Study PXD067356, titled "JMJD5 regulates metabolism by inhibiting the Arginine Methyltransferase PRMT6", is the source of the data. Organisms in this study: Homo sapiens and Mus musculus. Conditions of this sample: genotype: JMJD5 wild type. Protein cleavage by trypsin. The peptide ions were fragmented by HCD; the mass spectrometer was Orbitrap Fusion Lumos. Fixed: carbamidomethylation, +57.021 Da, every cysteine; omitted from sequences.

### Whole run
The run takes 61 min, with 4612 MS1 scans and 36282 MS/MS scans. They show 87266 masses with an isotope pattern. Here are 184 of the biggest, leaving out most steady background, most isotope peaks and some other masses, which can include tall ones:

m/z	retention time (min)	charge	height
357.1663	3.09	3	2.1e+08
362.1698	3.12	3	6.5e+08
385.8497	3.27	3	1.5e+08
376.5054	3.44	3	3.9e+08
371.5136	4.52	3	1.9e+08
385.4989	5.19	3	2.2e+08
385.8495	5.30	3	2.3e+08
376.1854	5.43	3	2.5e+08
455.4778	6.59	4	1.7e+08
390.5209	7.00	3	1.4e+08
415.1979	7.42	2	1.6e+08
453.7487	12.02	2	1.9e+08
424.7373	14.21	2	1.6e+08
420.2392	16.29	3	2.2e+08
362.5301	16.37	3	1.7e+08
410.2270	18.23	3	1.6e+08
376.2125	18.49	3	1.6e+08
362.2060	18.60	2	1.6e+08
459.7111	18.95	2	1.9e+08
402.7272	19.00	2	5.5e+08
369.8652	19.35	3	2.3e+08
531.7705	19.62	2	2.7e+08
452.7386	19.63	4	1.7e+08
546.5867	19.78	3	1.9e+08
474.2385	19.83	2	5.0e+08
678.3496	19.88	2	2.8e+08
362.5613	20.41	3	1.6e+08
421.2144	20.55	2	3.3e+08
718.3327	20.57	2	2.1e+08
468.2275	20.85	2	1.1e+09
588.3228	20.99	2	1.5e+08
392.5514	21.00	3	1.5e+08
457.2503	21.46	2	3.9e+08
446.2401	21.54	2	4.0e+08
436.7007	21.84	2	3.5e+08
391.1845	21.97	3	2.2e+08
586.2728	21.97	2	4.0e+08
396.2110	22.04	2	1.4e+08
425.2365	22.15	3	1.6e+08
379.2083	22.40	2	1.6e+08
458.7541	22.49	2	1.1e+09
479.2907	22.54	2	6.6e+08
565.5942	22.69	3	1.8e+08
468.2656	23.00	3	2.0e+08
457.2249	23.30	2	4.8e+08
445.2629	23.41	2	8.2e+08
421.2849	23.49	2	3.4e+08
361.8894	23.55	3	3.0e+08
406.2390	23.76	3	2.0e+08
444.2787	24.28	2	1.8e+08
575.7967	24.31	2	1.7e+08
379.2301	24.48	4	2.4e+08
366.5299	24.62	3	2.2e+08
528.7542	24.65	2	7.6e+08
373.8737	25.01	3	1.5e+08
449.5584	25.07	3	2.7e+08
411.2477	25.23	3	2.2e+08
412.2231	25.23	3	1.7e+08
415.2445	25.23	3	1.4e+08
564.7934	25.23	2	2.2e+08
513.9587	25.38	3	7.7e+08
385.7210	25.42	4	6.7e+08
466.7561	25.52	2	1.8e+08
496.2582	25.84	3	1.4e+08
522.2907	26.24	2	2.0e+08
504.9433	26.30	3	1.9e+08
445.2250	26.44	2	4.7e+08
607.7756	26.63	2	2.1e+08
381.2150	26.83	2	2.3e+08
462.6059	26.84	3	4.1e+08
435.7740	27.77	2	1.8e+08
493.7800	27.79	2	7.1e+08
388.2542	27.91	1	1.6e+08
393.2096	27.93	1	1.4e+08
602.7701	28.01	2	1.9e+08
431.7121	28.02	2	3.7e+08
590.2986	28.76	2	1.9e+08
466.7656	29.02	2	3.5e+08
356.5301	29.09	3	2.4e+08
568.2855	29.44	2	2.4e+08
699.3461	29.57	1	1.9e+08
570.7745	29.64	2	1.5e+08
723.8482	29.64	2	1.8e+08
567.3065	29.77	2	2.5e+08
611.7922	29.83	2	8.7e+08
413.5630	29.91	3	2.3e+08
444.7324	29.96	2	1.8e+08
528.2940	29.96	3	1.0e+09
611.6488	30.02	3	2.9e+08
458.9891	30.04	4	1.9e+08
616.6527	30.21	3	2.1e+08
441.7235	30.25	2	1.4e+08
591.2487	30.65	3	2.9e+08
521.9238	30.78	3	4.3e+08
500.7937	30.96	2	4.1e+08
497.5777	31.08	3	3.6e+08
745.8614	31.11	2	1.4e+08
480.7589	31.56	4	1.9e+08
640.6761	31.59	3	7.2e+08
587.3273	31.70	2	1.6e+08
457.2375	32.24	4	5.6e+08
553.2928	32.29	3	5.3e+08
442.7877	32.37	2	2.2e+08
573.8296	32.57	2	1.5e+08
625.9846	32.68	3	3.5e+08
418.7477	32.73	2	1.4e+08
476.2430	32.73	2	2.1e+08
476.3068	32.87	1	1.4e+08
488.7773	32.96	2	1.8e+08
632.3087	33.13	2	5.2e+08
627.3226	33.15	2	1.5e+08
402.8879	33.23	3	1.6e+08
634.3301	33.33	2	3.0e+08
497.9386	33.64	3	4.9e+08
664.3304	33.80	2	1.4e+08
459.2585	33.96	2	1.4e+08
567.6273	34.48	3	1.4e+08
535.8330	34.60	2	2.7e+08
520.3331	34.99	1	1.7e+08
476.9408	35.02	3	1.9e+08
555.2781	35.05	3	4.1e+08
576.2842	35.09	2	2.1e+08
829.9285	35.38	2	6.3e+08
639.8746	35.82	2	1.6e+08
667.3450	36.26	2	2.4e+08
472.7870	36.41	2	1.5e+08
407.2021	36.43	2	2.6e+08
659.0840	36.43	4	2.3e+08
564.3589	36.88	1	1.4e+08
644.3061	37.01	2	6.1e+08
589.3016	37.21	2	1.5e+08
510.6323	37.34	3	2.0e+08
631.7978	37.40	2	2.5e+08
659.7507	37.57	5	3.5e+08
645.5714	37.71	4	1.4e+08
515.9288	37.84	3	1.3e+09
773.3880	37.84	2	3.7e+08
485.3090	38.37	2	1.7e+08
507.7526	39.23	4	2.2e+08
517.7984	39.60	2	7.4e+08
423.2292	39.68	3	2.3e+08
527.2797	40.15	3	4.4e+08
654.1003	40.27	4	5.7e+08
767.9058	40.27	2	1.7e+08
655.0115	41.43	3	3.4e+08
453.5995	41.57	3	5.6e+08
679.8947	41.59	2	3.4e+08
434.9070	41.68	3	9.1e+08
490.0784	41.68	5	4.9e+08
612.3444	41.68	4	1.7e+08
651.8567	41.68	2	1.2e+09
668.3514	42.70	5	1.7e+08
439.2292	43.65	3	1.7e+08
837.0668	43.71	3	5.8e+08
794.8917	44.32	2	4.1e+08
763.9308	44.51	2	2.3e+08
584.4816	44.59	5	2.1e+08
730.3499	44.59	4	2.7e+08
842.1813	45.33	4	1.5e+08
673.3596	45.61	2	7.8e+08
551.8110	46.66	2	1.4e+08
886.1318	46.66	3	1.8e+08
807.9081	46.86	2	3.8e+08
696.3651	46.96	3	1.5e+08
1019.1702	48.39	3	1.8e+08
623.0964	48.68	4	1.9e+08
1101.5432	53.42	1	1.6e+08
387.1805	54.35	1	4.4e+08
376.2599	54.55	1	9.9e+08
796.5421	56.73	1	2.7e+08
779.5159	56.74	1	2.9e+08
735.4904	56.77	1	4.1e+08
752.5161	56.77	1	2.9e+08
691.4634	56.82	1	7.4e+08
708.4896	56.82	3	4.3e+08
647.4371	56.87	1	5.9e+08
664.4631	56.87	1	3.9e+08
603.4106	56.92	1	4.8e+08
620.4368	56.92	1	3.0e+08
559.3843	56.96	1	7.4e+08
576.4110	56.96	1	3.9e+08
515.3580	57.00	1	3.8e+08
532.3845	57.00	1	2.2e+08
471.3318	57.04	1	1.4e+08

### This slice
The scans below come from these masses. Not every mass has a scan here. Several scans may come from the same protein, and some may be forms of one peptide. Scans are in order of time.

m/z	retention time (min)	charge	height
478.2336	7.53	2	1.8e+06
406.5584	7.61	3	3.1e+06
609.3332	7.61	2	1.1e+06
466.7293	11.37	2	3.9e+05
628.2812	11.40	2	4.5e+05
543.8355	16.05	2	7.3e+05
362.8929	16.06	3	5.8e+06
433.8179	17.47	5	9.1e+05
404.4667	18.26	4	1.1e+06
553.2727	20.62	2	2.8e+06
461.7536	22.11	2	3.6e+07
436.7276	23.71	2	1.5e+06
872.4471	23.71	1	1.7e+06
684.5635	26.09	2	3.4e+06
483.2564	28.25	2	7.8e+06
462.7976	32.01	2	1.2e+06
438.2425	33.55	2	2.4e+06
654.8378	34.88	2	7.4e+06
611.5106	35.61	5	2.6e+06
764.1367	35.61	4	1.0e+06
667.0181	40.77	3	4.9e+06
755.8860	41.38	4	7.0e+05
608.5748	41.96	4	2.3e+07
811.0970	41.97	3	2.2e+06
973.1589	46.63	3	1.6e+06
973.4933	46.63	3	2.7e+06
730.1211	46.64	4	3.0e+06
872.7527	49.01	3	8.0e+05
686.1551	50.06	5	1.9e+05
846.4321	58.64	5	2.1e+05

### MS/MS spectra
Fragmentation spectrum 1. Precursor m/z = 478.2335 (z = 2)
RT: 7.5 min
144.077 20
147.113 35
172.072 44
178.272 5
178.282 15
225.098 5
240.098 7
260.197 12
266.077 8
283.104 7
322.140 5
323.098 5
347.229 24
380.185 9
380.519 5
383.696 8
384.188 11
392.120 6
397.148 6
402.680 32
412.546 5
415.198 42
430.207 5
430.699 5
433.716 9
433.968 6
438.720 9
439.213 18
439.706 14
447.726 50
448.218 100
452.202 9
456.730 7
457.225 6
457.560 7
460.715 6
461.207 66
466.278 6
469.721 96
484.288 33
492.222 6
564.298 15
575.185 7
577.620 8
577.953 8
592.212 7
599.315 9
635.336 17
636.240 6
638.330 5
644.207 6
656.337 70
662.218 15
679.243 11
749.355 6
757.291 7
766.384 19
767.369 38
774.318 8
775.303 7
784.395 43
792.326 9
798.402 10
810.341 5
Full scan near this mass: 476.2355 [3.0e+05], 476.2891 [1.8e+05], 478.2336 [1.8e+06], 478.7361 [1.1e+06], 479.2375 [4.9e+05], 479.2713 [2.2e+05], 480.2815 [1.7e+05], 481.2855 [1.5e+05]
Marked peaks: 144.08: a1; 147.11: y1; 172.07: b1; 225.10: internal HS; 260.20: y2; 283.10: b2-NH3; 347.23: y3; 383.70: y7-H2O++; 384.19: y7-NH3++; 397.15: internal GDHS; 466.28: y4-H2O; 469.72: parent-NH3++; 484.29: y4; 592.21: b5-NH3; 599.32: y5; 638.33: y6-H2O; 656.34: y6; 679.24: b6-NH3; 766.38: y7-H2O; 767.37: y7-NH3; 784.40: y7; 792.33: b7-NH3
First choice: [Carbamyl]-QQGDHSLK [good, 85%]
Protein: Splicing factor 3B subunit 2 (SF3B2, Q13435)

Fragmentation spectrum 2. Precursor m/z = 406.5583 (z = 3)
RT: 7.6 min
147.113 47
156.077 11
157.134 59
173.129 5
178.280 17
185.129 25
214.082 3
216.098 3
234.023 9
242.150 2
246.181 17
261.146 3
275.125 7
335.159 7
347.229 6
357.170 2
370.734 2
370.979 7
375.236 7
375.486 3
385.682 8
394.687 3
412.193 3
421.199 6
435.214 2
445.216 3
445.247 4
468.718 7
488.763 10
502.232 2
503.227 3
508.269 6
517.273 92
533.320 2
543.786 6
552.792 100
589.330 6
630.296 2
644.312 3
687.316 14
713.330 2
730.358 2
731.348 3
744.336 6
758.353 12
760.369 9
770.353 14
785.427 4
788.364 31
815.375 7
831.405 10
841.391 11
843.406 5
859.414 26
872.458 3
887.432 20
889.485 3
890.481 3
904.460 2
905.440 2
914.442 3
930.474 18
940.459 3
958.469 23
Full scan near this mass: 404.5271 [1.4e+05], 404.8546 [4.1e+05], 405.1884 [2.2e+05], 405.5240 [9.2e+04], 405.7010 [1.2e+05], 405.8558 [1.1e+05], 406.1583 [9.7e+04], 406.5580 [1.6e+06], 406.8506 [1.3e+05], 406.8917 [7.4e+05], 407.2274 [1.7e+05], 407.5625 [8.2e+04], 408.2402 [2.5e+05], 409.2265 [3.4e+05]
Marked peaks: 147.11: y1; 157.13: a2; 185.13: b2; 216.10: internal AGS; 242.15: b3; 246.18: y2; 347.23: y3; 445.25: y9++; 488.76: y10++; 508.27: y11-H2O++; 517.27: y11++; 543.79: y12-H2O++; 552.79: y12++; 589.33: y6; 785.43: y8-NH3; 872.46: y9-NH3; 889.49: y9; 890.48: y9 M+1
First choice: LAGSSGRGGQTVK [firm, 99%]
Protein: Plakophilin-2 (PKP2, Q99959)

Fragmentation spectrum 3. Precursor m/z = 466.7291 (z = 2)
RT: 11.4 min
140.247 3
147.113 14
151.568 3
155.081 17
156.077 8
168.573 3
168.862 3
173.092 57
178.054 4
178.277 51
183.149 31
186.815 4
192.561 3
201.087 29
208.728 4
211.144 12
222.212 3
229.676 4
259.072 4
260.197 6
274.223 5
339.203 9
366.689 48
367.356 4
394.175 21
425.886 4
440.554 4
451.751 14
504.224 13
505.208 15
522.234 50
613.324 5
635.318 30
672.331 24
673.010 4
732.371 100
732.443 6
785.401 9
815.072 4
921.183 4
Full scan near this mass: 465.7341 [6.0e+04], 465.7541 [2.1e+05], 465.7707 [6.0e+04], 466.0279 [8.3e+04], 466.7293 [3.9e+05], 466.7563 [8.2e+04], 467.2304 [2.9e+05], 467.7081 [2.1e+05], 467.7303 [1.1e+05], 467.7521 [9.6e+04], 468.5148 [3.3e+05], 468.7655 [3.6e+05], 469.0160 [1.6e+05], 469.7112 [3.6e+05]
Marked peaks: 147.11: y1; 173.09: a2; 183.15: internal PI-CO; 201.09: b2; 211.14: internal PI; 339.20: internal PIQ; 366.69: y6++; 394.18: y3; 504.22: y4-H2O; 505.21: y4-NH3; 522.23: y4; 635.32: y5; 732.37: y6
First choice: AEPIQCSK [firm, 99%]
Protein: Intermembrane lipid transfer protein VPS13B (VPS13B, Q7Z7G8)

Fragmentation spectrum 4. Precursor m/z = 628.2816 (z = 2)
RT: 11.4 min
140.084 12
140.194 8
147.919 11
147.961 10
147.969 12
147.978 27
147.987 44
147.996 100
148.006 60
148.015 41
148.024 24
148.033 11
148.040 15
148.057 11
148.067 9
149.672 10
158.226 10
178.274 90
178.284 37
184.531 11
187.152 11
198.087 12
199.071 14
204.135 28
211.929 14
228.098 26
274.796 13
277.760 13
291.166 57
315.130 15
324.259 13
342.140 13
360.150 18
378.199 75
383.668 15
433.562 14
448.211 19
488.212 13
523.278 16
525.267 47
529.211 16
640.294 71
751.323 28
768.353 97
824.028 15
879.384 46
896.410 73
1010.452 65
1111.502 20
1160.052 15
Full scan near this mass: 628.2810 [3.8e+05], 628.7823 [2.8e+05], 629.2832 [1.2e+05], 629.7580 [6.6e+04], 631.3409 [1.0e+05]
Marked peaks: 204.14: y2; 228.10: b3-H2O; 291.17: y3; 342.14: b4-H2O; 360.15: b4; 378.20: y4; 488.21: b5; 525.27: y5; 640.29: y6; 751.32: y7-NH3; 768.35: y7; 879.38: y8-NH3; 896.41: y8; 1010.45: y9; 1111.50: y10
First choice: GSTNQQDFSSGK [firm, 99%]
Protein: Intermembrane lipid transfer protein VPS13B (VPS13B, Q7Z7G8)

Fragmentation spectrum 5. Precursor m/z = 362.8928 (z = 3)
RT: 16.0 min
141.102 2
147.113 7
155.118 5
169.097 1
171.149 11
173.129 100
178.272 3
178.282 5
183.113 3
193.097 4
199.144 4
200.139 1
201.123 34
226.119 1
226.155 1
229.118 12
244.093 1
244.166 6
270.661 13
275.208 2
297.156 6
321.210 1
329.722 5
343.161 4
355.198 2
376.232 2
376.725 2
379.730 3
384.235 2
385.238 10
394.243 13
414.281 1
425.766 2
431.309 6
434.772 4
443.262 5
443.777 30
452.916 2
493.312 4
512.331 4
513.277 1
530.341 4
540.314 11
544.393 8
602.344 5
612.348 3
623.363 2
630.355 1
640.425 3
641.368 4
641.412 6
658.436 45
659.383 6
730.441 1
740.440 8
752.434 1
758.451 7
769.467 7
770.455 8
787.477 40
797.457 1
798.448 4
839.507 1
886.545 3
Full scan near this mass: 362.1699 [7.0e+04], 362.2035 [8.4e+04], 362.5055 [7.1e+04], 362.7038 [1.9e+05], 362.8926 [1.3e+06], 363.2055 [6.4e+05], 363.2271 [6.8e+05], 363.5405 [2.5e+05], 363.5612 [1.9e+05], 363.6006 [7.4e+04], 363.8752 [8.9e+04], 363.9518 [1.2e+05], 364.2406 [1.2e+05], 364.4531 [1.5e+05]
Marked peaks: 147.11: y1; 171.15: internal VV-CO; 173.13: a2; 183.11: b2-H2O; 199.14: internal VV; 201.12: b2; 229.12: internal VE; 244.09: internal EN; 275.21: y2; 321.21: y5-NH3++; 329.72: y5++; 343.16: internal VEN; 384.24: internal NIR; 385.24: y6-H2O++; 394.24: y6++; 414.28: y3-NH3; 431.31: y3; 434.77: y7-H2O++; 443.78: y7++; 493.31: y8++; 512.33: internal NIRK; 513.28: internal ENIR; 544.39: y4; 641.41: y5-NH3; 658.44: y5; 769.47: y6-H2O; 770.46: y6-NH3; 787.48: y6; 886.55: y7
First choice: TVVENIRKK [firm, 99%]
Protein: Nuclear pore complex protein Nup107 (NUP107, P57740)

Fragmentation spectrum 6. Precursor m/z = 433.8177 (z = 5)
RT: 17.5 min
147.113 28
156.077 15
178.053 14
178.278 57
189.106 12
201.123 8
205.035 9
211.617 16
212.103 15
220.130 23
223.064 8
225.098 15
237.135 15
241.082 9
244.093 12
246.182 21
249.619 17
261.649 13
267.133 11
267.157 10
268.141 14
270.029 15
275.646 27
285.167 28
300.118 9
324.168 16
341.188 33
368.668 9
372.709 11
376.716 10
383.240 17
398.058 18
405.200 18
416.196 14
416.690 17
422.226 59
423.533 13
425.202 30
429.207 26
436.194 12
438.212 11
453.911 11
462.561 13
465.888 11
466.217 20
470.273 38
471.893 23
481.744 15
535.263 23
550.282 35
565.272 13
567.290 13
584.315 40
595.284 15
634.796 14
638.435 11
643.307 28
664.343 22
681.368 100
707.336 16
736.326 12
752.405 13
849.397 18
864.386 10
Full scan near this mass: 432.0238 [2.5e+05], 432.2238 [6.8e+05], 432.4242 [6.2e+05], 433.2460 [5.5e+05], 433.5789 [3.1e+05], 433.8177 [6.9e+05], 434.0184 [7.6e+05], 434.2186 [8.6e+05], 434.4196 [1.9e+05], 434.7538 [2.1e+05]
Marked peaks: 147.11: y1; 211.62: b3++; 212.10: internal PN; 225.10: internal SH; 237.14: internal HV; 244.09: internal DQ; 246.18: y2; 267.13: b4-NH3++; 267.16: b2-H2O; 268.14: b2-NH3; 275.65: b4++; 285.17: b2; 300.12: internal PSD; 324.17: internal SHV; 341.19: y6++; 383.24: y3; 405.20: b3-NH3; 416.20: b7-H2O++; 416.69: b7-NH3++; 422.23: b3; 425.20: b7++; 429.21: b11+++; 436.19: internal PNSH; 438.21: internal NSHV; 470.27: y4; 471.89: b12+++; 481.74: b8++; 535.26: internal PNSHV; 550.28: b4; 567.29: y5-NH3; 584.32: y5; 634.80: b11-NH3++; 643.31: b11++; 664.34: y6-NH3; 681.37: y6; 707.34: b12++; 752.41: y7; 849.40: b7
First choice: QRHQPSDLHADQAPNSHVK [firm, 99%]
Protein: Intermembrane lipid transfer protein VPS13B (VPS13B, Q7Z7G8)

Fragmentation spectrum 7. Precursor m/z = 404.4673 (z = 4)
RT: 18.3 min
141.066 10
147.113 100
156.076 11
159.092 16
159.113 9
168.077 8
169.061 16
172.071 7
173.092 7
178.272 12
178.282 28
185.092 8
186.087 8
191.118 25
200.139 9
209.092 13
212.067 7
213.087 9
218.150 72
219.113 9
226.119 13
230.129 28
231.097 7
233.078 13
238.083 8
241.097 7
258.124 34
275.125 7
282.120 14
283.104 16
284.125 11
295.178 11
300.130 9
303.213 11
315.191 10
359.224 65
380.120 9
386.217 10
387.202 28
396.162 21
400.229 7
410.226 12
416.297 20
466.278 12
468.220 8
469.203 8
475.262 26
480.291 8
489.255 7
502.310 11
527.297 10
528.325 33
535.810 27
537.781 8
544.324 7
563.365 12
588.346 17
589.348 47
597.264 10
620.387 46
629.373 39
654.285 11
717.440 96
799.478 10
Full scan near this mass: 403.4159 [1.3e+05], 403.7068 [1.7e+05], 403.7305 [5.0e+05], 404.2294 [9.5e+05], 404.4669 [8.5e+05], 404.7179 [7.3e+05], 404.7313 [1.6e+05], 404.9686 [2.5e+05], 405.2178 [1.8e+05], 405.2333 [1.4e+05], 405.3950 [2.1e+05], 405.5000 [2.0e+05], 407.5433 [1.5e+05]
Marked peaks: 147.11: y1; 168.08: b2-H2O; 169.06: b2-NH3; 172.07: internal GN; 186.09: b2; 200.14: y3-NH3++; 282.12: b3-H2O; 283.10: b3-NH3; 300.13: b3; 303.21: y2; 359.22: y6++; 396.16: b4-H2O; 416.30: y3; 480.29: y8++; 535.81: y9-NH3++; 544.32: y9++; 563.37: y4; 620.39: y5; 717.44: y6
First choice: QGNNNQNKPGFLRK [firm, 99%]
Protein: RNA-binding protein 27 (RBM27, Q9P2N5)

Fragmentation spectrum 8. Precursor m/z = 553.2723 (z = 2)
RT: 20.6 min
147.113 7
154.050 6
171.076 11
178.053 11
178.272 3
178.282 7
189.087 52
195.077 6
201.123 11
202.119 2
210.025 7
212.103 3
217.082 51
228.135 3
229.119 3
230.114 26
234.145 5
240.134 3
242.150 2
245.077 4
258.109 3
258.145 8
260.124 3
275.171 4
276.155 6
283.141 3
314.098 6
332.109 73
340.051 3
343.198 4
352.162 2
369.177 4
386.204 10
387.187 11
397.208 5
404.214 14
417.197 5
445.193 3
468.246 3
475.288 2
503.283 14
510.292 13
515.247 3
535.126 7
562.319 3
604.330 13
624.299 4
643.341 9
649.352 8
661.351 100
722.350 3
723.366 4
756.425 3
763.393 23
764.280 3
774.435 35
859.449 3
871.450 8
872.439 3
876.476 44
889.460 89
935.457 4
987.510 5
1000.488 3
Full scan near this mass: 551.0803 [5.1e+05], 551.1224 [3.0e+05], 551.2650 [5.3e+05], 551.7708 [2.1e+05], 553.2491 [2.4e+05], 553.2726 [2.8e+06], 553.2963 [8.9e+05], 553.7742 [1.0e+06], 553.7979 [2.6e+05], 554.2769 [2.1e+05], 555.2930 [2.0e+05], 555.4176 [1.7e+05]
Marked peaks: 147.11: y1; 189.09: a2; 201.12: internal TV; 217.08: b2; 228.14: internal VQ; 229.12: internal DL; 230.11: internal QE-CO; 245.08: internal ED; 258.11: internal QE; 258.15: y2-H2O; 276.16: y2; 314.10: b3-H2O; 332.11: b3; 386.20: y3-H2O; 387.19: y3-NH3; 404.21: y3; 417.20: a4; 445.19: b4; 503.28: y4; 604.33: y5; 643.34: y6-H2O; 661.35: y6; 756.43: y7-H2O; 774.44: y7; 871.45: y8-H2O; 872.44: y8-NH3; 889.46: y8; 1000.49: y9-H2O
First choice: SEDLGTVQEK [firm, 99%]
Protein: Intermembrane lipid transfer protein VPS13B (VPS13B, Q7Z7G8)

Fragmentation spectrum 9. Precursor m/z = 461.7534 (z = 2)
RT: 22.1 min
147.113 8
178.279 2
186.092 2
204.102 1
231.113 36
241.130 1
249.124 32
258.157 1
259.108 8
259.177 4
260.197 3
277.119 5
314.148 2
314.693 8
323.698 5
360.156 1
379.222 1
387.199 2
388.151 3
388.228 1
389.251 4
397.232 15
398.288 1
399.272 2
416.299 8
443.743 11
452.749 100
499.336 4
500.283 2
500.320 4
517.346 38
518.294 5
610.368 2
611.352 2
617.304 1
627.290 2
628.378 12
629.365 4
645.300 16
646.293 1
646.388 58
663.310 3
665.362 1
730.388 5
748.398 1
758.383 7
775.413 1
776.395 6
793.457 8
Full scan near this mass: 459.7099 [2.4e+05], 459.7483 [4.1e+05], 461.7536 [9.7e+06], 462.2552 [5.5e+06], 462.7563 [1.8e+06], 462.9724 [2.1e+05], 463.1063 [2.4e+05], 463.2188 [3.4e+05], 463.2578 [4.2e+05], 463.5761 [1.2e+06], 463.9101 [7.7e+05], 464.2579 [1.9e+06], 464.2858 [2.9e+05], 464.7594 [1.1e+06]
Marked peaks: 147.11: y1; 249.12: a2; 258.16: internal TR; 259.11: b2-H2O; 259.18: y4++; 260.20: y2; 277.12: b2; 314.69: y5-H2O++; 323.70: y5++; 387.20: internal ETR; 388.15: b3-H2O; 388.23: y6-H2O++; 397.23: y6++; 398.29: y3-H2O; 399.27: y3-NH3; 416.30: y3; 452.75: parent-H2O++; 499.34: y4-H2O; 500.28: internal ETRL; 500.32: y4-NH3; 517.35: y4; 628.38: y5-H2O; 629.37: y5-NH3; 645.30: b5-H2O; 646.39: y5; 663.31: b5; 748.40: a6; 758.38: b6-H2O; 776.40: b6; 793.46: y6
First choice: EFETRLK [firm, 99%]
Protein: Splicing factor 3B subunit 2 (SF3B2, Q13435)

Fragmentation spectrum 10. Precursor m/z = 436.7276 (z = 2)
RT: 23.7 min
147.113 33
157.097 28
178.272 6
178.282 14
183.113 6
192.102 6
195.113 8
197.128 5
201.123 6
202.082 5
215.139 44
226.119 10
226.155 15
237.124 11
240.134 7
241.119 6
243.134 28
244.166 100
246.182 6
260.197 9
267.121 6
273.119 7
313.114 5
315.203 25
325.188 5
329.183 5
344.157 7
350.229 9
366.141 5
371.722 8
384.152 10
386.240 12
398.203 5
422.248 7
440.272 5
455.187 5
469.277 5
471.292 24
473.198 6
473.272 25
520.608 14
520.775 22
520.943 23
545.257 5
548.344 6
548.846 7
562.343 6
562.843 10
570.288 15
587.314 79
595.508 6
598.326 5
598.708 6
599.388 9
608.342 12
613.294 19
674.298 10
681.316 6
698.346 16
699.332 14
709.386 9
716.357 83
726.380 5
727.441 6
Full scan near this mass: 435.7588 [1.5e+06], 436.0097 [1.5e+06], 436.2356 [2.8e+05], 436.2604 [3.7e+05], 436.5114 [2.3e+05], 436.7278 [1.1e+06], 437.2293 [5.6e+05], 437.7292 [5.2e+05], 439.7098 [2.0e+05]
Marked peaks: 147.11: y1; 157.10: b1; 202.08: internal NS; 226.16: y2-H2O; 240.13: internal AAP; 244.17: y2; 273.12: internal NSA; 315.20: y3; 344.16: internal NSAA; 386.24: y4; 473.27: y5; 570.29: y6-NH3; 587.31: y6; 698.35: y7-H2O; 699.33: y7-NH3; 716.36: y7
First choice: [Carbamyl]-LENSAAPK [good, 90%]
Protein: Splicing factor 3B subunit 2 (SF3B2, Q13435)

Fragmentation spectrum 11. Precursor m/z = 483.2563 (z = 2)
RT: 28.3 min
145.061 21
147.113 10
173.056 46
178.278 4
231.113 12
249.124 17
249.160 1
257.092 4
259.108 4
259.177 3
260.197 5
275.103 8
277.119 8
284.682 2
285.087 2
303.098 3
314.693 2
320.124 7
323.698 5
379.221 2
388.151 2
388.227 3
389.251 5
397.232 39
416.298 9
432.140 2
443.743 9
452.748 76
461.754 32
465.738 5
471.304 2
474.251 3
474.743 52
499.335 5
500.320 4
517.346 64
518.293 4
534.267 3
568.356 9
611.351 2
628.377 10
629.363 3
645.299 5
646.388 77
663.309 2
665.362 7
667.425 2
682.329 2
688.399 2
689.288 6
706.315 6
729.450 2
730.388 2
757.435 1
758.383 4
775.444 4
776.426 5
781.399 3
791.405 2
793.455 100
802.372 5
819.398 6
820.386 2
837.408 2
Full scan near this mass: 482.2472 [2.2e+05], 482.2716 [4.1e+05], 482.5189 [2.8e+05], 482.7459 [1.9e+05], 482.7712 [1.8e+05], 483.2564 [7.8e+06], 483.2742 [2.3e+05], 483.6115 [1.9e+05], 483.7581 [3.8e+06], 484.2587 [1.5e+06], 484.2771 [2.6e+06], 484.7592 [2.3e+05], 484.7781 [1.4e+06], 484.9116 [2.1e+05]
Relative to scan 9, this peptide measures about 43.01 Da heavier. The peaks in common include scan 9's y2, y3, y4, y4++, y5, y5++, y6 and y6++. Shifted by that mass: that scan's b2 to 320.12, b5 to 706.32, b6 to 819.40.
Marked peaks: 145.06: a1; 147.11: y1; 173.06: b1; 249.12: internal FE-CO; 259.11: internal FE-H2O; 259.18: y4++; 260.20: y2; 277.12: internal FE; 314.69: y5-H2O++; 320.12: b2; 323.70: y5++; 388.23: y6-H2O++; 397.23: y6++; 416.30: y3; 474.25: parent-H2O++; 474.74: parent-NH3++; 499.34: y4-H2O; 500.32: y4-NH3; 517.35: y4; 534.27: internal FETR; 628.38: y5-H2O; 629.36: y5-NH3; 646.39: y5; 689.29: b5-NH3; 706.32: b5; 775.44: y6-H2O; 776.43: y6-NH3; 791.41: a6; 793.46: y6; 802.37: b6-NH3; 819.40: b6
First choice: [Carbamyl]-EFETRLK [good, 90%]
Protein: Splicing factor 3B subunit 2 (SF3B2, Q13435)

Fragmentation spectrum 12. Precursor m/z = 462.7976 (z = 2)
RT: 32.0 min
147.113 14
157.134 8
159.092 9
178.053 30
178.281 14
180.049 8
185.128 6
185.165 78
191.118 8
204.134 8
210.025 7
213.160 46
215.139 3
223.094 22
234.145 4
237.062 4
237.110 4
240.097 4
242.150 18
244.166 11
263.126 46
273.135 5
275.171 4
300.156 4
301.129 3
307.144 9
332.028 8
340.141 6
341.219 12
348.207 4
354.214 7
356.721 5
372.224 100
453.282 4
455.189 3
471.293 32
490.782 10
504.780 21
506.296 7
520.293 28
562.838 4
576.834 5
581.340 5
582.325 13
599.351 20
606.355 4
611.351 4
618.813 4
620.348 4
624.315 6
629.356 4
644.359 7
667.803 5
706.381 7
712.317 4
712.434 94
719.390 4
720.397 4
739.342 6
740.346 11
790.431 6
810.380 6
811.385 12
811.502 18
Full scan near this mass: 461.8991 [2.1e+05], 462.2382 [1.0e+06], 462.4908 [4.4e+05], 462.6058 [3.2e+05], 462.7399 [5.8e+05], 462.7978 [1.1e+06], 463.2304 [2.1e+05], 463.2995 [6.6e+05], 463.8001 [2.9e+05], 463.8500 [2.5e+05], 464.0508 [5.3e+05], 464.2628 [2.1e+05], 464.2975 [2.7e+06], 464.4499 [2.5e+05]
Marked peaks: 147.11: y1; 185.17: a2; 204.13: y2; 213.16: b2; 242.15: internal LQ; 275.17: y3; 341.22: internal VLQ; 348.21: y7-NH3++; 354.21: y4-H2O; 356.72: y7++; 372.22: y4; 471.29: y5; 582.33: y6-NH3; 599.35: y6; 712.43: y7; 811.50: y8
First choice: IVLQVPAGK [firm, 99%]
Protein: Intermembrane lipid transfer protein VPS13B (VPS13B, Q7Z7G8)

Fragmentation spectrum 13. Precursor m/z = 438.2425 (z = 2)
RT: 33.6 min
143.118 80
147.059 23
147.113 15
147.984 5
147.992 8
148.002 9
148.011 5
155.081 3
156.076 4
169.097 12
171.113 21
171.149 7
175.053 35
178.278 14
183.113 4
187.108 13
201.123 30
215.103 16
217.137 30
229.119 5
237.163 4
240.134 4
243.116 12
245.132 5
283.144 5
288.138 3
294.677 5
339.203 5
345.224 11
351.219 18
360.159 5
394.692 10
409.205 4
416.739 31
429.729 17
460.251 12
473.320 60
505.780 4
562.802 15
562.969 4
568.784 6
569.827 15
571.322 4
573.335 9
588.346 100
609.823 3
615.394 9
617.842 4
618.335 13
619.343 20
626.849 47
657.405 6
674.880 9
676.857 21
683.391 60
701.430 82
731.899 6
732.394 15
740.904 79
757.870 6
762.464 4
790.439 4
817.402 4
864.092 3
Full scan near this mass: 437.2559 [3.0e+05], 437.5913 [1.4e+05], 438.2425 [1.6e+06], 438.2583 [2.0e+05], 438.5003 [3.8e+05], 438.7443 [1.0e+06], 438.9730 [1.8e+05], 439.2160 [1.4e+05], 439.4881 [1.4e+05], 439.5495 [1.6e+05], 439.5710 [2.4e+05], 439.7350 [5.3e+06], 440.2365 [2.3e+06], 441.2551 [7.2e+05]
Marked peaks: 147.06: a1; 147.11: y1; 175.05: b1; 237.16: y4++; 288.14: b2; 294.68: y5++; 351.22: y6++; 429.73: parent-NH3++; 473.32: y4; 571.32: y5-NH3; 588.35: y5; 701.43: y6
First choice: [Carbamyl]-MLDGLRK [good, 90%]
Protein: 116 kDa U5 small nuclear ribonucleoprotein component (EFTUD2, Q15029)

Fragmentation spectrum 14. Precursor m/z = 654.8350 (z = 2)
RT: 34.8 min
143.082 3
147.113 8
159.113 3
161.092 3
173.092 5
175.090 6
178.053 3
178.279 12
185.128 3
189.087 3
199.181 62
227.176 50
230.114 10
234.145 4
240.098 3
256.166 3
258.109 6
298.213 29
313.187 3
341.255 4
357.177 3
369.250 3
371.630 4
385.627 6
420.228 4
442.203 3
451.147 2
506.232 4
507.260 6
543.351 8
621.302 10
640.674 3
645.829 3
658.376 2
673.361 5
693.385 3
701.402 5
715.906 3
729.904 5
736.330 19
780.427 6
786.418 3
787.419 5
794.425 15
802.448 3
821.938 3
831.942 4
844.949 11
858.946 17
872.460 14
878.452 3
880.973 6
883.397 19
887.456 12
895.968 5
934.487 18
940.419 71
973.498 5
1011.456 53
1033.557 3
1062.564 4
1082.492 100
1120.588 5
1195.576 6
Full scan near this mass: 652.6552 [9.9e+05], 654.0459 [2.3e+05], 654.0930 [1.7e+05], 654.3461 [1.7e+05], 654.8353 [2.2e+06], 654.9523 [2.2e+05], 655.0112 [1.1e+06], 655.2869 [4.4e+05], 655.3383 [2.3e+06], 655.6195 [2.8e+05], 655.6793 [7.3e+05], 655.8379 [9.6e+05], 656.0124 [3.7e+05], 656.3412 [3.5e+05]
Marked peaks: 143.08: internal AA; 147.11: y1; 185.13: internal LA; 199.18: a2; 227.18: b2; 256.17: internal LAA; 298.21: b3; 313.19: internal LAAG; 341.26: a4; 369.25: b4; 420.23: y3; 442.20: y7++; 506.23: y9++; 507.26: y4; 621.30: y5; 645.83: parent-H2O++; 736.33: y6; 883.40: y7; 940.42: y8; 1011.46: y9; 1082.49: y10; 1195.58: y11
First choice: LLAAGFDNSCIK [firm, 99%]
Protein: TAF5-like RNA polymerase II p300/CBP-associated factor-associated factor 65 kDa subunit 5L (TAF5L, O75529)

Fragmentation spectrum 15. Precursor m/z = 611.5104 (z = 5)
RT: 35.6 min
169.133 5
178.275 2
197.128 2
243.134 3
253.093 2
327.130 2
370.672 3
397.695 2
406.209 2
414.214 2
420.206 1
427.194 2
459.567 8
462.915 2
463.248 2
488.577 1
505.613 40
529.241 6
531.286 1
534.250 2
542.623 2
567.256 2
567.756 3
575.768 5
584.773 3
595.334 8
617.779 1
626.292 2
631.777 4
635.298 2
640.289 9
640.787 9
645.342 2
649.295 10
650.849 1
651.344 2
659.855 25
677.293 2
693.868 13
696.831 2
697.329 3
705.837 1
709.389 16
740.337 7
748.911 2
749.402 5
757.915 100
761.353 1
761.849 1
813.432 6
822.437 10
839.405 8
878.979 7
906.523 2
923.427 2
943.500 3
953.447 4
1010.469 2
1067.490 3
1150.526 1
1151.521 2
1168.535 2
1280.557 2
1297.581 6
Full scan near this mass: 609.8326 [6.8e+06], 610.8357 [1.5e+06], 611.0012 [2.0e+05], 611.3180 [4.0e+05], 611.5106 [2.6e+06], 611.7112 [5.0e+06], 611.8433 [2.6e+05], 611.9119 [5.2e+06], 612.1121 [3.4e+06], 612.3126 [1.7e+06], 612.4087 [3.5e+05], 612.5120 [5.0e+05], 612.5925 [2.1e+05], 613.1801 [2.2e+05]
Marked peaks: 169.13: internal PV-CO; 197.13: internal PV; 243.13: internal EL; 253.09: internal HD; 327.13: internal DPN; 370.67: b6++; 414.21: b3; 420.21: b7++; 505.61: y12+++; 529.24: b4; 534.25: b10++; 575.77: b11-H2O++; 584.77: b11++; 595.33: y9++; 626.29: b5; 640.29: b12-H2O++; 640.79: b12-NH3++; 649.30: b12++; 650.85: y10-H2O++; 651.34: y10-NH3++; 659.86: y10++; 696.83: b13-H2O++; 697.33: b13-NH3++; 705.84: b13++; 709.39: y11++; 740.34: b6; 748.91: y12-H2O++; 749.40: y12-NH3++; 757.92: y12++; 761.35: b14-H2O++; 761.85: b14-NH3++; 813.43: y13-H2O++; 822.44: y13++; 839.41: b7; 878.98: y14++; 943.50: y15++; 953.45: b8; 1010.47: b9; 1067.49: b10; 1150.53: b11-H2O; 1151.52: b11-NH3; 1168.54: b11; 1280.56: b12-NH3; 1297.58: b12
First choice: LYHDPNVNGGTELEPVEGNPYRRIWK [firm, 99%]
Protein: Nuclear pore complex protein Nup107 (NUP107, P57740)

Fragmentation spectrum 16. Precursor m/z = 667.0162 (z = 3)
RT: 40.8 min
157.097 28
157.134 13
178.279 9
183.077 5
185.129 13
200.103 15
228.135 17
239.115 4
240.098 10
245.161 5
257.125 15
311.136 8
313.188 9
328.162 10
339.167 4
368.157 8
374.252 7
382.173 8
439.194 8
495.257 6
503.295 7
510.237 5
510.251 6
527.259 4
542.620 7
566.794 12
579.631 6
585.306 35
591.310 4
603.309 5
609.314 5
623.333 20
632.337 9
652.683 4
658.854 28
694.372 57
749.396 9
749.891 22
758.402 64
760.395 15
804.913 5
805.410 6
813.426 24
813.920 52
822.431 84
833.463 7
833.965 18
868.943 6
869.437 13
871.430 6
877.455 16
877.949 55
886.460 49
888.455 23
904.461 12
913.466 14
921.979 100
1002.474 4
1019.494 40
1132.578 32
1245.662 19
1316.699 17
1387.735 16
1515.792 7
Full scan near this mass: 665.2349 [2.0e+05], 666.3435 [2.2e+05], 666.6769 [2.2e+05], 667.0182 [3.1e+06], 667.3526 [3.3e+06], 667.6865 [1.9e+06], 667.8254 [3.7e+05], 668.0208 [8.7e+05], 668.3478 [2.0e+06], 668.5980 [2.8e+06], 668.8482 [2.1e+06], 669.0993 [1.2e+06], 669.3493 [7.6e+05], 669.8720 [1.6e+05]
Marked peaks: 157.10: b1; 157.13: internal AL-CO; 185.13: internal AL; 200.10: internal AQ; 228.14: b2; 257.13: internal QQ; 328.16: internal AQQ; 339.17: b3-NH3; 374.25: y3; 503.30: y4; 510.25: y8++; 566.79: y9++; 591.31: y15+++; 623.33: y10++; 632.34: y5; 658.85: y11++; 694.37: y12++; 749.40: y13-H2O++; 749.89: y13-NH3++; 758.40: y13++; 760.40: y6; 813.43: y14-H2O++; 813.92: y14-NH3++; 822.43: y14++; 871.43: y7-NH3; 877.46: y15-H2O++; 877.95: y15-NH3++; 886.46: y15++; 888.46: y7; 913.47: y16-NH3++; 921.98: y16++; 1002.47: y8-NH3; 1019.49: y8; 1132.58: y9; 1245.66: y10; 1316.70: y11; 1387.74: y12; 1515.79: y13
First choice: [Carbamyl]-LAQQQAALLMQQEERAK [tentative, 50%]
Protein: Splicing factor 3B subunit 2 (SF3B2, Q13435), if the peptide is right

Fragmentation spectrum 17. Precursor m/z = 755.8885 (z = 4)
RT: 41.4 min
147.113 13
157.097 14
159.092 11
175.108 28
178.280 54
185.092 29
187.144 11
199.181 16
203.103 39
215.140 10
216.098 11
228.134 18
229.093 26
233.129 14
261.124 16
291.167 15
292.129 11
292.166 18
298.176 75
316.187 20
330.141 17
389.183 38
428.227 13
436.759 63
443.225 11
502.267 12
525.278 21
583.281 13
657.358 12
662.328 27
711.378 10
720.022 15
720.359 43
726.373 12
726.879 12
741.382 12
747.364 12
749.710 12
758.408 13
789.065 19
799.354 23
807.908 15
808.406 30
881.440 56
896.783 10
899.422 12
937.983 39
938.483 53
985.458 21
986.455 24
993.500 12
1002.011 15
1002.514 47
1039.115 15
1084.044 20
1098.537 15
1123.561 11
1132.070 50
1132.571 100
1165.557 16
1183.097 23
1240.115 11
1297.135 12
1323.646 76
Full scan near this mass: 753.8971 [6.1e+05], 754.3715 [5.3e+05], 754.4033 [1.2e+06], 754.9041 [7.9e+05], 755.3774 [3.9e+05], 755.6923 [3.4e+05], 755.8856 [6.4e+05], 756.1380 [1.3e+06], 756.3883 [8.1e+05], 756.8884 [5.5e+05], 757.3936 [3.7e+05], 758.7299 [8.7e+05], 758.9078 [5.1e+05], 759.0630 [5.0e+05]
Marked peaks: 147.11: y1; 175.11: a2; 185.09: b2-H2O; 187.14: internal TI-CO; 203.10: b2; 215.14: internal TI; 216.10: internal NT; 228.13: internal IN; 229.09: internal NN; 233.13: internal PY-CO; 261.12: internal PY; 291.17: y3; 292.13: internal YQ; 292.17: internal YK; 298.18: b3-H2O; 316.19: b3; 330.14: internal NNT; 389.18: internal PYQ; 428.23: y4; 443.23: internal INNT; 502.27: internal PYQI; 525.28: y5; 657.36: b6; 662.33: y12++; 726.37: y13++; 726.88: y13++ M+1; 741.38: b7-NH3; 758.41: b7; 799.35: y7; 807.91: y14++; 881.44: y15++; 937.98: y16++; 938.48: y16++ M+1; 985.46: y9; 986.46: y9 M+1; 993.50: y17-NH3++; 1002.01: y17++; 1098.54: y10; 1123.56: y19-NH3++; 1132.07: y19++; 1132.57: y19++ M+1; 1183.10: b20-NH3++; 1240.12: b21-NH3++; 1323.65: y12
First choice: TTIINNTPYQIFYKPQLSVCNPHSGK [firm, 99%]
Protein: Intermembrane lipid transfer protein VPS13B (VPS13B, Q7Z7G8)

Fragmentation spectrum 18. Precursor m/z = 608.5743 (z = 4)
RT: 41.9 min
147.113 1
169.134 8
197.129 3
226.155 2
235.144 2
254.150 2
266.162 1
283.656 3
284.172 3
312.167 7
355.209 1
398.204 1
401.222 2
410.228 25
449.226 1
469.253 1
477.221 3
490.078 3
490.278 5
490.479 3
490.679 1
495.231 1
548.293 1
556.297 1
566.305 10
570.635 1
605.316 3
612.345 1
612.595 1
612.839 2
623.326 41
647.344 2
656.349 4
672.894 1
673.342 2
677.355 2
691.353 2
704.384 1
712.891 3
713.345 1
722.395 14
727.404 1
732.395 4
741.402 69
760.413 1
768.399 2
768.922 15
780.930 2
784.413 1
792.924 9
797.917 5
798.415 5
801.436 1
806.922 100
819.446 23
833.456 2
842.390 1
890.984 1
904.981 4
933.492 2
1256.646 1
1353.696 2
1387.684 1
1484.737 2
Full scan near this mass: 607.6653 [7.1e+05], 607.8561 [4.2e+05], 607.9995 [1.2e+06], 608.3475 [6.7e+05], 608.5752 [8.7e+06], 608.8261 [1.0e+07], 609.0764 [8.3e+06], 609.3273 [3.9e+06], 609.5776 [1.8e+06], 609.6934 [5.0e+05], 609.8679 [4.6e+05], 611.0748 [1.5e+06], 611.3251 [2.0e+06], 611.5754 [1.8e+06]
Marked peaks: 147.11: y1; 169.13: internal PV-CO; 197.13: internal PV; 226.16: b2; 254.15: internal PVG; 266.16: y2-H2O; 283.66: y5++; 284.17: y2; 312.17: y6++; 355.21: y3; 398.20: b4; 410.23: y8++; 469.25: y4; 556.30: b10++; 566.31: y5; 570.64: b16+++; 612.84: b11++; 623.33: y6; 647.34: b12-H2O++; 656.35: b12++; 704.38: b13-NH3++; 712.89: b13++; 713.35: b7; 722.40: y7; 732.40: b14-H2O++; 741.40: b14++; 768.40: y22+++; 797.92: b15-H2O++; 798.42: b15-NH3++; 806.92: b15++; 819.45: y8; 842.39: b8; 904.98: b17++; 933.49: b18++
First choice: KPGDLSDELRISLGMPVGPNAHK [firm, 99%]
Protein: Splicing factor 3B subunit 2 (SF3B2, Q13435)

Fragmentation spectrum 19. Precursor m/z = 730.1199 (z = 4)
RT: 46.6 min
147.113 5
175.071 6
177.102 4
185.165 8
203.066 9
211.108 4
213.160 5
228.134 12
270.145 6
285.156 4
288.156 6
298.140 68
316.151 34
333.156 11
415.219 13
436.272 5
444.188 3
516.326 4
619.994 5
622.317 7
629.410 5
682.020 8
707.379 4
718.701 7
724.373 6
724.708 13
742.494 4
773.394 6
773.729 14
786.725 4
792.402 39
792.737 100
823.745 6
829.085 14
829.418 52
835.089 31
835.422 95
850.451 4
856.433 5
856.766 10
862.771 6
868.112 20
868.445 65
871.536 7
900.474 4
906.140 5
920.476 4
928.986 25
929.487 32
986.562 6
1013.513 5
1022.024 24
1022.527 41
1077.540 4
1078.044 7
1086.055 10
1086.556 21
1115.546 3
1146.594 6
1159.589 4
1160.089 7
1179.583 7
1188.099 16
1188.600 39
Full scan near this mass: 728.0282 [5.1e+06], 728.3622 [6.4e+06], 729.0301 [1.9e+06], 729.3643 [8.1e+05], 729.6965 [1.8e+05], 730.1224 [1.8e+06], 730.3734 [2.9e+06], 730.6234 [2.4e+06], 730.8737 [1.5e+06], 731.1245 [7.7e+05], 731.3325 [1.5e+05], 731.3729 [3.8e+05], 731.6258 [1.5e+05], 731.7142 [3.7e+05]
Marked peaks: 147.11: y1; 175.07: a2; 203.07: b2; 285.16: internal VQG; 288.16: a3; 298.14: b3-H2O; 316.15: b3; 333.16: internal QGF; 415.22: b4; 436.27: y7++; 516.33: y4; 629.41: y5; 707.38: y12++; 724.37: y18+++; 724.71: y18+++ M+1; 742.49: y6; 773.39: y19+++; 773.73: y19+++ M+1; 792.40: y20+++; 792.74: y20+++ M+1; 835.09: y21+++; 868.11: y22+++; 871.54: y7; 900.47: y15++; 920.48: y16-NH3++; 928.99: y16++; 929.49: y16++ M+1; 986.56: y8; 1013.51: y17-NH3++; 1022.02: y17++; 1022.53: y17++ M+1; 1077.54: y18-NH3++; 1078.04: y18-NH3++ M+1; 1086.06: y18++; 1086.56: y18++ M+1; 1146.59: y9; 1159.59: y19++; 1160.09: y19++ M+1; 1179.58: y20-NH3++; 1188.10: y20++; 1188.60: y20++ M+1
First choice: DSIVQGFQWGTREGPLCDELIRNVK [firm, 99%]
Protein: 116 kDa U5 small nuclear ribonucleoprotein component (EFTUD2, Q15029)

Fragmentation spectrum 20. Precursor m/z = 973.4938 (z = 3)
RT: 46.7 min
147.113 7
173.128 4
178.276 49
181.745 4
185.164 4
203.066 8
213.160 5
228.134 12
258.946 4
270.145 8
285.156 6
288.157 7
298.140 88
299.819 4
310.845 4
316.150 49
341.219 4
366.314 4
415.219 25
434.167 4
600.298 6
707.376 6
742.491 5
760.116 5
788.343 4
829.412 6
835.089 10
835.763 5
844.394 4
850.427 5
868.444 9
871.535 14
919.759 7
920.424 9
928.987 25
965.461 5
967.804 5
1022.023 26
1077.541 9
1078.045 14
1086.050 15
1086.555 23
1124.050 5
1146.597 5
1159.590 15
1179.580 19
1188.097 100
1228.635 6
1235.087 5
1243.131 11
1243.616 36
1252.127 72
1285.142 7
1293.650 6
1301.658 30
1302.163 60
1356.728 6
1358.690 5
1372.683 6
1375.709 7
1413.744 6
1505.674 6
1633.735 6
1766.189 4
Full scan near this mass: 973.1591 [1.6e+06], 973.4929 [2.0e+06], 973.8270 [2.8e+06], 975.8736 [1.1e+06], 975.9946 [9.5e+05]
Marked peaks: 147.11: y1; 185.16: internal IV-CO; 203.07: b2; 213.16: internal IV; 228.13: internal VQ; 285.16: internal VQG; 288.16: a3; 298.14: b3-H2O; 316.15: b3; 341.22: internal IVQ; 415.22: b4; 600.30: b6; 707.38: y12++; 742.49: y6; 871.54: y7; 928.99: y16++; 1022.02: y17++; 1077.54: y18-NH3++; 1078.05: y18-NH3++ M+1; 1086.05: y18++; 1086.56: y18++ M+1; 1146.60: y9; 1159.59: y19++; 1179.58: y20-NH3++; 1188.10: y20++; 1243.13: y21-H2O++; 1243.62: y21-NH3++; 1252.13: y21++; 1301.66: y22++; 1302.16: y22++ M+1; 1356.73: y11; 1413.74: y12
First choice: DSIVQGFQWGTREGPLCDELIRNVK via the M+1 peak [firm, 99%]
Protein: 116 kDa U5 small nuclear ribonucleoprotein component (EFTUD2, Q15029)

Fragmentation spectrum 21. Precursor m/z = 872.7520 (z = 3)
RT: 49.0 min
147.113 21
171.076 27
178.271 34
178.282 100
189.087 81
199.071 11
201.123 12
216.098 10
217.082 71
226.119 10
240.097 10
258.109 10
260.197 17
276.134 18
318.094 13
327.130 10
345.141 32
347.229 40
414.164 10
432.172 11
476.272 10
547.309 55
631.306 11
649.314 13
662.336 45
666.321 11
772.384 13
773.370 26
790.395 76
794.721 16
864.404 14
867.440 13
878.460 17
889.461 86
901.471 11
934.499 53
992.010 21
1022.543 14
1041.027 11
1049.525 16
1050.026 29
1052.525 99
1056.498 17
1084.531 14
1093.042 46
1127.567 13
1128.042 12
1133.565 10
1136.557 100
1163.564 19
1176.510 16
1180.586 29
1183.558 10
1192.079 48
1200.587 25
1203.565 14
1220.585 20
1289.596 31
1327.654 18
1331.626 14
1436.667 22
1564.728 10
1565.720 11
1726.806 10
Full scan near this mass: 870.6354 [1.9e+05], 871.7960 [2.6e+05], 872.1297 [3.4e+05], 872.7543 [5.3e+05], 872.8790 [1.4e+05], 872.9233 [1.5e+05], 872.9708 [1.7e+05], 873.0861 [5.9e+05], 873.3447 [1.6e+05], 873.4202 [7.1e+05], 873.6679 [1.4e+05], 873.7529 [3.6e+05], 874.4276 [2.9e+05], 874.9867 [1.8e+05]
Marked peaks: 147.11: y1; 189.09: a2; 199.07: b2-H2O; 201.12: internal SL; 216.10: internal QS; 217.08: b2; 240.10: internal EQ-H2O; 258.11: internal EQ; 260.20: y2; 276.13: internal FQ; 318.09: internal SDD; 327.13: b3-H2O; 345.14: b3; 347.23: y3; 414.16: b4-H2O; 432.17: b4; 476.27: y4; 547.31: y5; 662.34: y6; 772.38: y7-H2O; 773.37: y7-NH3; 790.40: y7; 864.40: b15++; 889.46: y8; 934.50: y16++; 992.01: y17++; 1049.53: y18++; 1050.03: y18++ M+1; 1052.53: y9; 1084.53: y19-NH3++; 1093.04: y19++; 1128.04: y20-NH3++; 1136.56: y20++; 1163.56: y10-NH3; 1176.51: b11; 1180.59: y10; 1192.08: y21-NH3++; 1200.59: y21++; 1289.60: b12; 1327.65: y11; 1436.67: b13; 1564.73: b14; 1565.72: b14 M+1
First choice: SEQSSDDLRTGLFQYVQDAESLK [firm, 99%]
Protein: Intermembrane lipid transfer protein VPS13B (VPS13B, Q7Z7G8)

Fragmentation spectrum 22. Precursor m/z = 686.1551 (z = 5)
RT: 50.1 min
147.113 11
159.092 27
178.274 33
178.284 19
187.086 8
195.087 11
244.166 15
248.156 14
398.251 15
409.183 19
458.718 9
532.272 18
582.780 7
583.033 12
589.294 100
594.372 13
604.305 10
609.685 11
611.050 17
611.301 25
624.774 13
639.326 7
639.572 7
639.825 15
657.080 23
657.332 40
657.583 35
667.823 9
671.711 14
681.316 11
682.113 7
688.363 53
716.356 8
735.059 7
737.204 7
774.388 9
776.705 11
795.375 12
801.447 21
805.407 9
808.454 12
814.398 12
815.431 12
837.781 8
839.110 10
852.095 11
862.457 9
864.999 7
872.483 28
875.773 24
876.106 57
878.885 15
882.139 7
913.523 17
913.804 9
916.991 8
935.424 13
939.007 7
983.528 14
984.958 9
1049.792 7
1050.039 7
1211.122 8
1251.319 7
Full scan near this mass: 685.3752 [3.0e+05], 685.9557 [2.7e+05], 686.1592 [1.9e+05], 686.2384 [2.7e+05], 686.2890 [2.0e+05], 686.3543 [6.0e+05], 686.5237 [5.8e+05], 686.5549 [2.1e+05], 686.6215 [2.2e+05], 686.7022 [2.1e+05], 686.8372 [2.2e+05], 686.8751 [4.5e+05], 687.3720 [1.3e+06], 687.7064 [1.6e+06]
Marked peaks: 147.11: y1; 195.09: b2; 244.17: y2; 409.18: b7++; 458.72: b8++; 532.27: y6; 589.29: y7; 624.77: b12++; 681.32: b13++; 688.36: y8; 776.71: b21+++; 795.38: b15++; 801.45: y9; 814.40: b22+++; 852.10: b23+++; 872.48: y10; 875.77: b24+++; 876.11: b24+++ M+1; 983.53: y19++
First choice: GHLDHEQVGSMGLVEMLHRSNLLALVGGGSSPK via the M+1 peak [firm, 99%]
Protein: WD repeat domain phosphoinositide-interacting protein 4 (WDR45, Q9Y484)

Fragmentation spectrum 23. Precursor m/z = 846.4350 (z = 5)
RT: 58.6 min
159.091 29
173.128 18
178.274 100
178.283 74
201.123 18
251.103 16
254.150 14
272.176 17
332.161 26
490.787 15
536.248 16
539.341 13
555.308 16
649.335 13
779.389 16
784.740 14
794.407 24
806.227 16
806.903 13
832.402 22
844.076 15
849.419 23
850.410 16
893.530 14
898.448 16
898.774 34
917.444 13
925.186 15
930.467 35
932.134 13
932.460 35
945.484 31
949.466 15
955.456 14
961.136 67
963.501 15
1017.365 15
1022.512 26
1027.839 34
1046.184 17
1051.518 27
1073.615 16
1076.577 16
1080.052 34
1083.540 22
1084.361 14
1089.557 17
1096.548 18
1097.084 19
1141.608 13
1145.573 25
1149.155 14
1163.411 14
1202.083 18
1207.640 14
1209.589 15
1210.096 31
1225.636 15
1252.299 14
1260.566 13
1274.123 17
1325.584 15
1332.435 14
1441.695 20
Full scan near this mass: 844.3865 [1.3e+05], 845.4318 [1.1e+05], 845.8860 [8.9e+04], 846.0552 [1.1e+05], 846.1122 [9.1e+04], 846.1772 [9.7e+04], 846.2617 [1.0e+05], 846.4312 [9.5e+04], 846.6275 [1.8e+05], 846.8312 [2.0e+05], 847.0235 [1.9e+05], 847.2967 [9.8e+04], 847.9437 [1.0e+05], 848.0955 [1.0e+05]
Marked peaks: 159.09: imm(W); 251.10: b2; 332.16: b3-H2O; 490.79: y9++; 536.25: b4; 539.34: y4; 555.31: y10++; 649.34: b5; 832.40: b8-H2O; 849.42: y21+++; 850.41: b8; 893.53: y8; 898.45: y22+++; 930.47: y16++; 932.13: y23+++; 945.48: b9-H2O; 961.14: y24+++; 963.50: b9; 1027.84: y26+++; 1051.52: y27+++; 1076.58: b10; 1080.05: y18++; 1145.57: y19++; 1209.59: y20++; 1210.10: y20++ M+1
First choice: YSVWIGGSILASLSTFQQMWISKQEYDESGPSIVHRK [good, 90%]
Protein: Actin, cytoplasmic 1 (ACTB, P60709) (or a close relative)

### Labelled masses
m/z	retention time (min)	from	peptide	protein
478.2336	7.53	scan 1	[Carbamyl]-QQGDHSLK	SF3B2
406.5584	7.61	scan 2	LAGSSGRGGQTVK	PKP2
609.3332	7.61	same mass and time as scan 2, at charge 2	LAGSSGRGGQTVK	PKP2
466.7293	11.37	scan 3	AEPIQCSK	VPS13B
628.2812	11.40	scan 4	GSTNQQDFSSGK	VPS13B
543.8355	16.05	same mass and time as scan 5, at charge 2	TVVENIRKK	NUP107
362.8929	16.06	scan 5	TVVENIRKK	NUP107
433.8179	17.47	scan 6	QRHQPSDLHADQAPNSHVK	VPS13B
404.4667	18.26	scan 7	QGNNNQNKPGFLRK	RBM27
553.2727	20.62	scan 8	SEDLGTVQEK	VPS13B
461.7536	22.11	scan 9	EFETRLK	SF3B2
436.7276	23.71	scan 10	[Carbamyl]-LENSAAPK	SF3B2
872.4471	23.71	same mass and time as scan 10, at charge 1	[Carbamyl]-LENSAAPK	SF3B2
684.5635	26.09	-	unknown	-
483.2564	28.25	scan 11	[Carbamyl]-EFETRLK	SF3B2
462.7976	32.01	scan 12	IVLQVPAGK	VPS13B
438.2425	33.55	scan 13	[Carbamyl]-MLDGLRK	EFTUD2
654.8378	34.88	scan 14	LLAAGFDNSCIK	TAF5L
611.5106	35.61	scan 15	LYHDPNVNGGTELEPVEGNPYRRIWK	NUP107
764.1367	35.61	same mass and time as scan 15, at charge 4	LYHDPNVNGGTELEPVEGNPYRRIWK	NUP107
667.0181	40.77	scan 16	[Carbamyl]-LAQQQAALLMQQEERAK (only a guess)	SF3B2, if the peptide is right
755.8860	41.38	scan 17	TTIINNTPYQIFYKPQLSVCNPHSGK	VPS13B
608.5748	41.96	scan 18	KPGDLSDELRISLGMPVGPNAHK	SF3B2
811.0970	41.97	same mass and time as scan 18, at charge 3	KPGDLSDELRISLGMPVGPNAHK	SF3B2
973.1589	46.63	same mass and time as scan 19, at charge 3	DSIVQGFQWGTREGPLCDELIRNVK	EFTUD2
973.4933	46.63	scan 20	DSIVQGFQWGTREGPLCDELIRNVK via the M+1 peak	EFTUD2
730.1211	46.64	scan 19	DSIVQGFQWGTREGPLCDELIRNVK	EFTUD2
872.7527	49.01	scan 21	SEQSSDDLRTGLFQYVQDAESLK	VPS13B
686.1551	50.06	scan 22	GHLDHEQVGSMGLVEMLHRSNLLALVGGGSSPK via the M+1 peak	WDR45
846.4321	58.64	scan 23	YSVWIGGSILASLSTFQQMWISKQEYDESGPSIVHRK	ACTB (or a close relative)

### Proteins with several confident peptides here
- Scans 1, 9, 10, 11 and 18: 4 peptides of Splicing factor 3B subunit 2 (SF3B2, Q13435). These scans cover residues 166-173, 413-420, 596-602 and 605-627 of its 895 residues. Scan 16 may belong here too.
- Scans 3, 4, 6, 8, 12, 17 and 21: 7 peptides of Intermembrane lipid transfer protein VPS13B (VPS13B, Q7Z7G8). These scans cover residues 551-572, 2295-2317, 3007-3015, 3109-3134, 3476-3483 and 3836-3854 of its 4022 residues.
- Scans 5 and 15: 2 peptides of Nuclear pore complex protein Nup107 (NUP107, P57740). These scans cover residues 383-408 and 638-646 of its 925 residues.
- Scans 13, 19 and 20: 2 peptides of 116 kDa U5 small nuclear ribonucleoprotein component (EFTUD2, Q15029). These scans cover residues 603-609 and 764-788 of its 972 residues.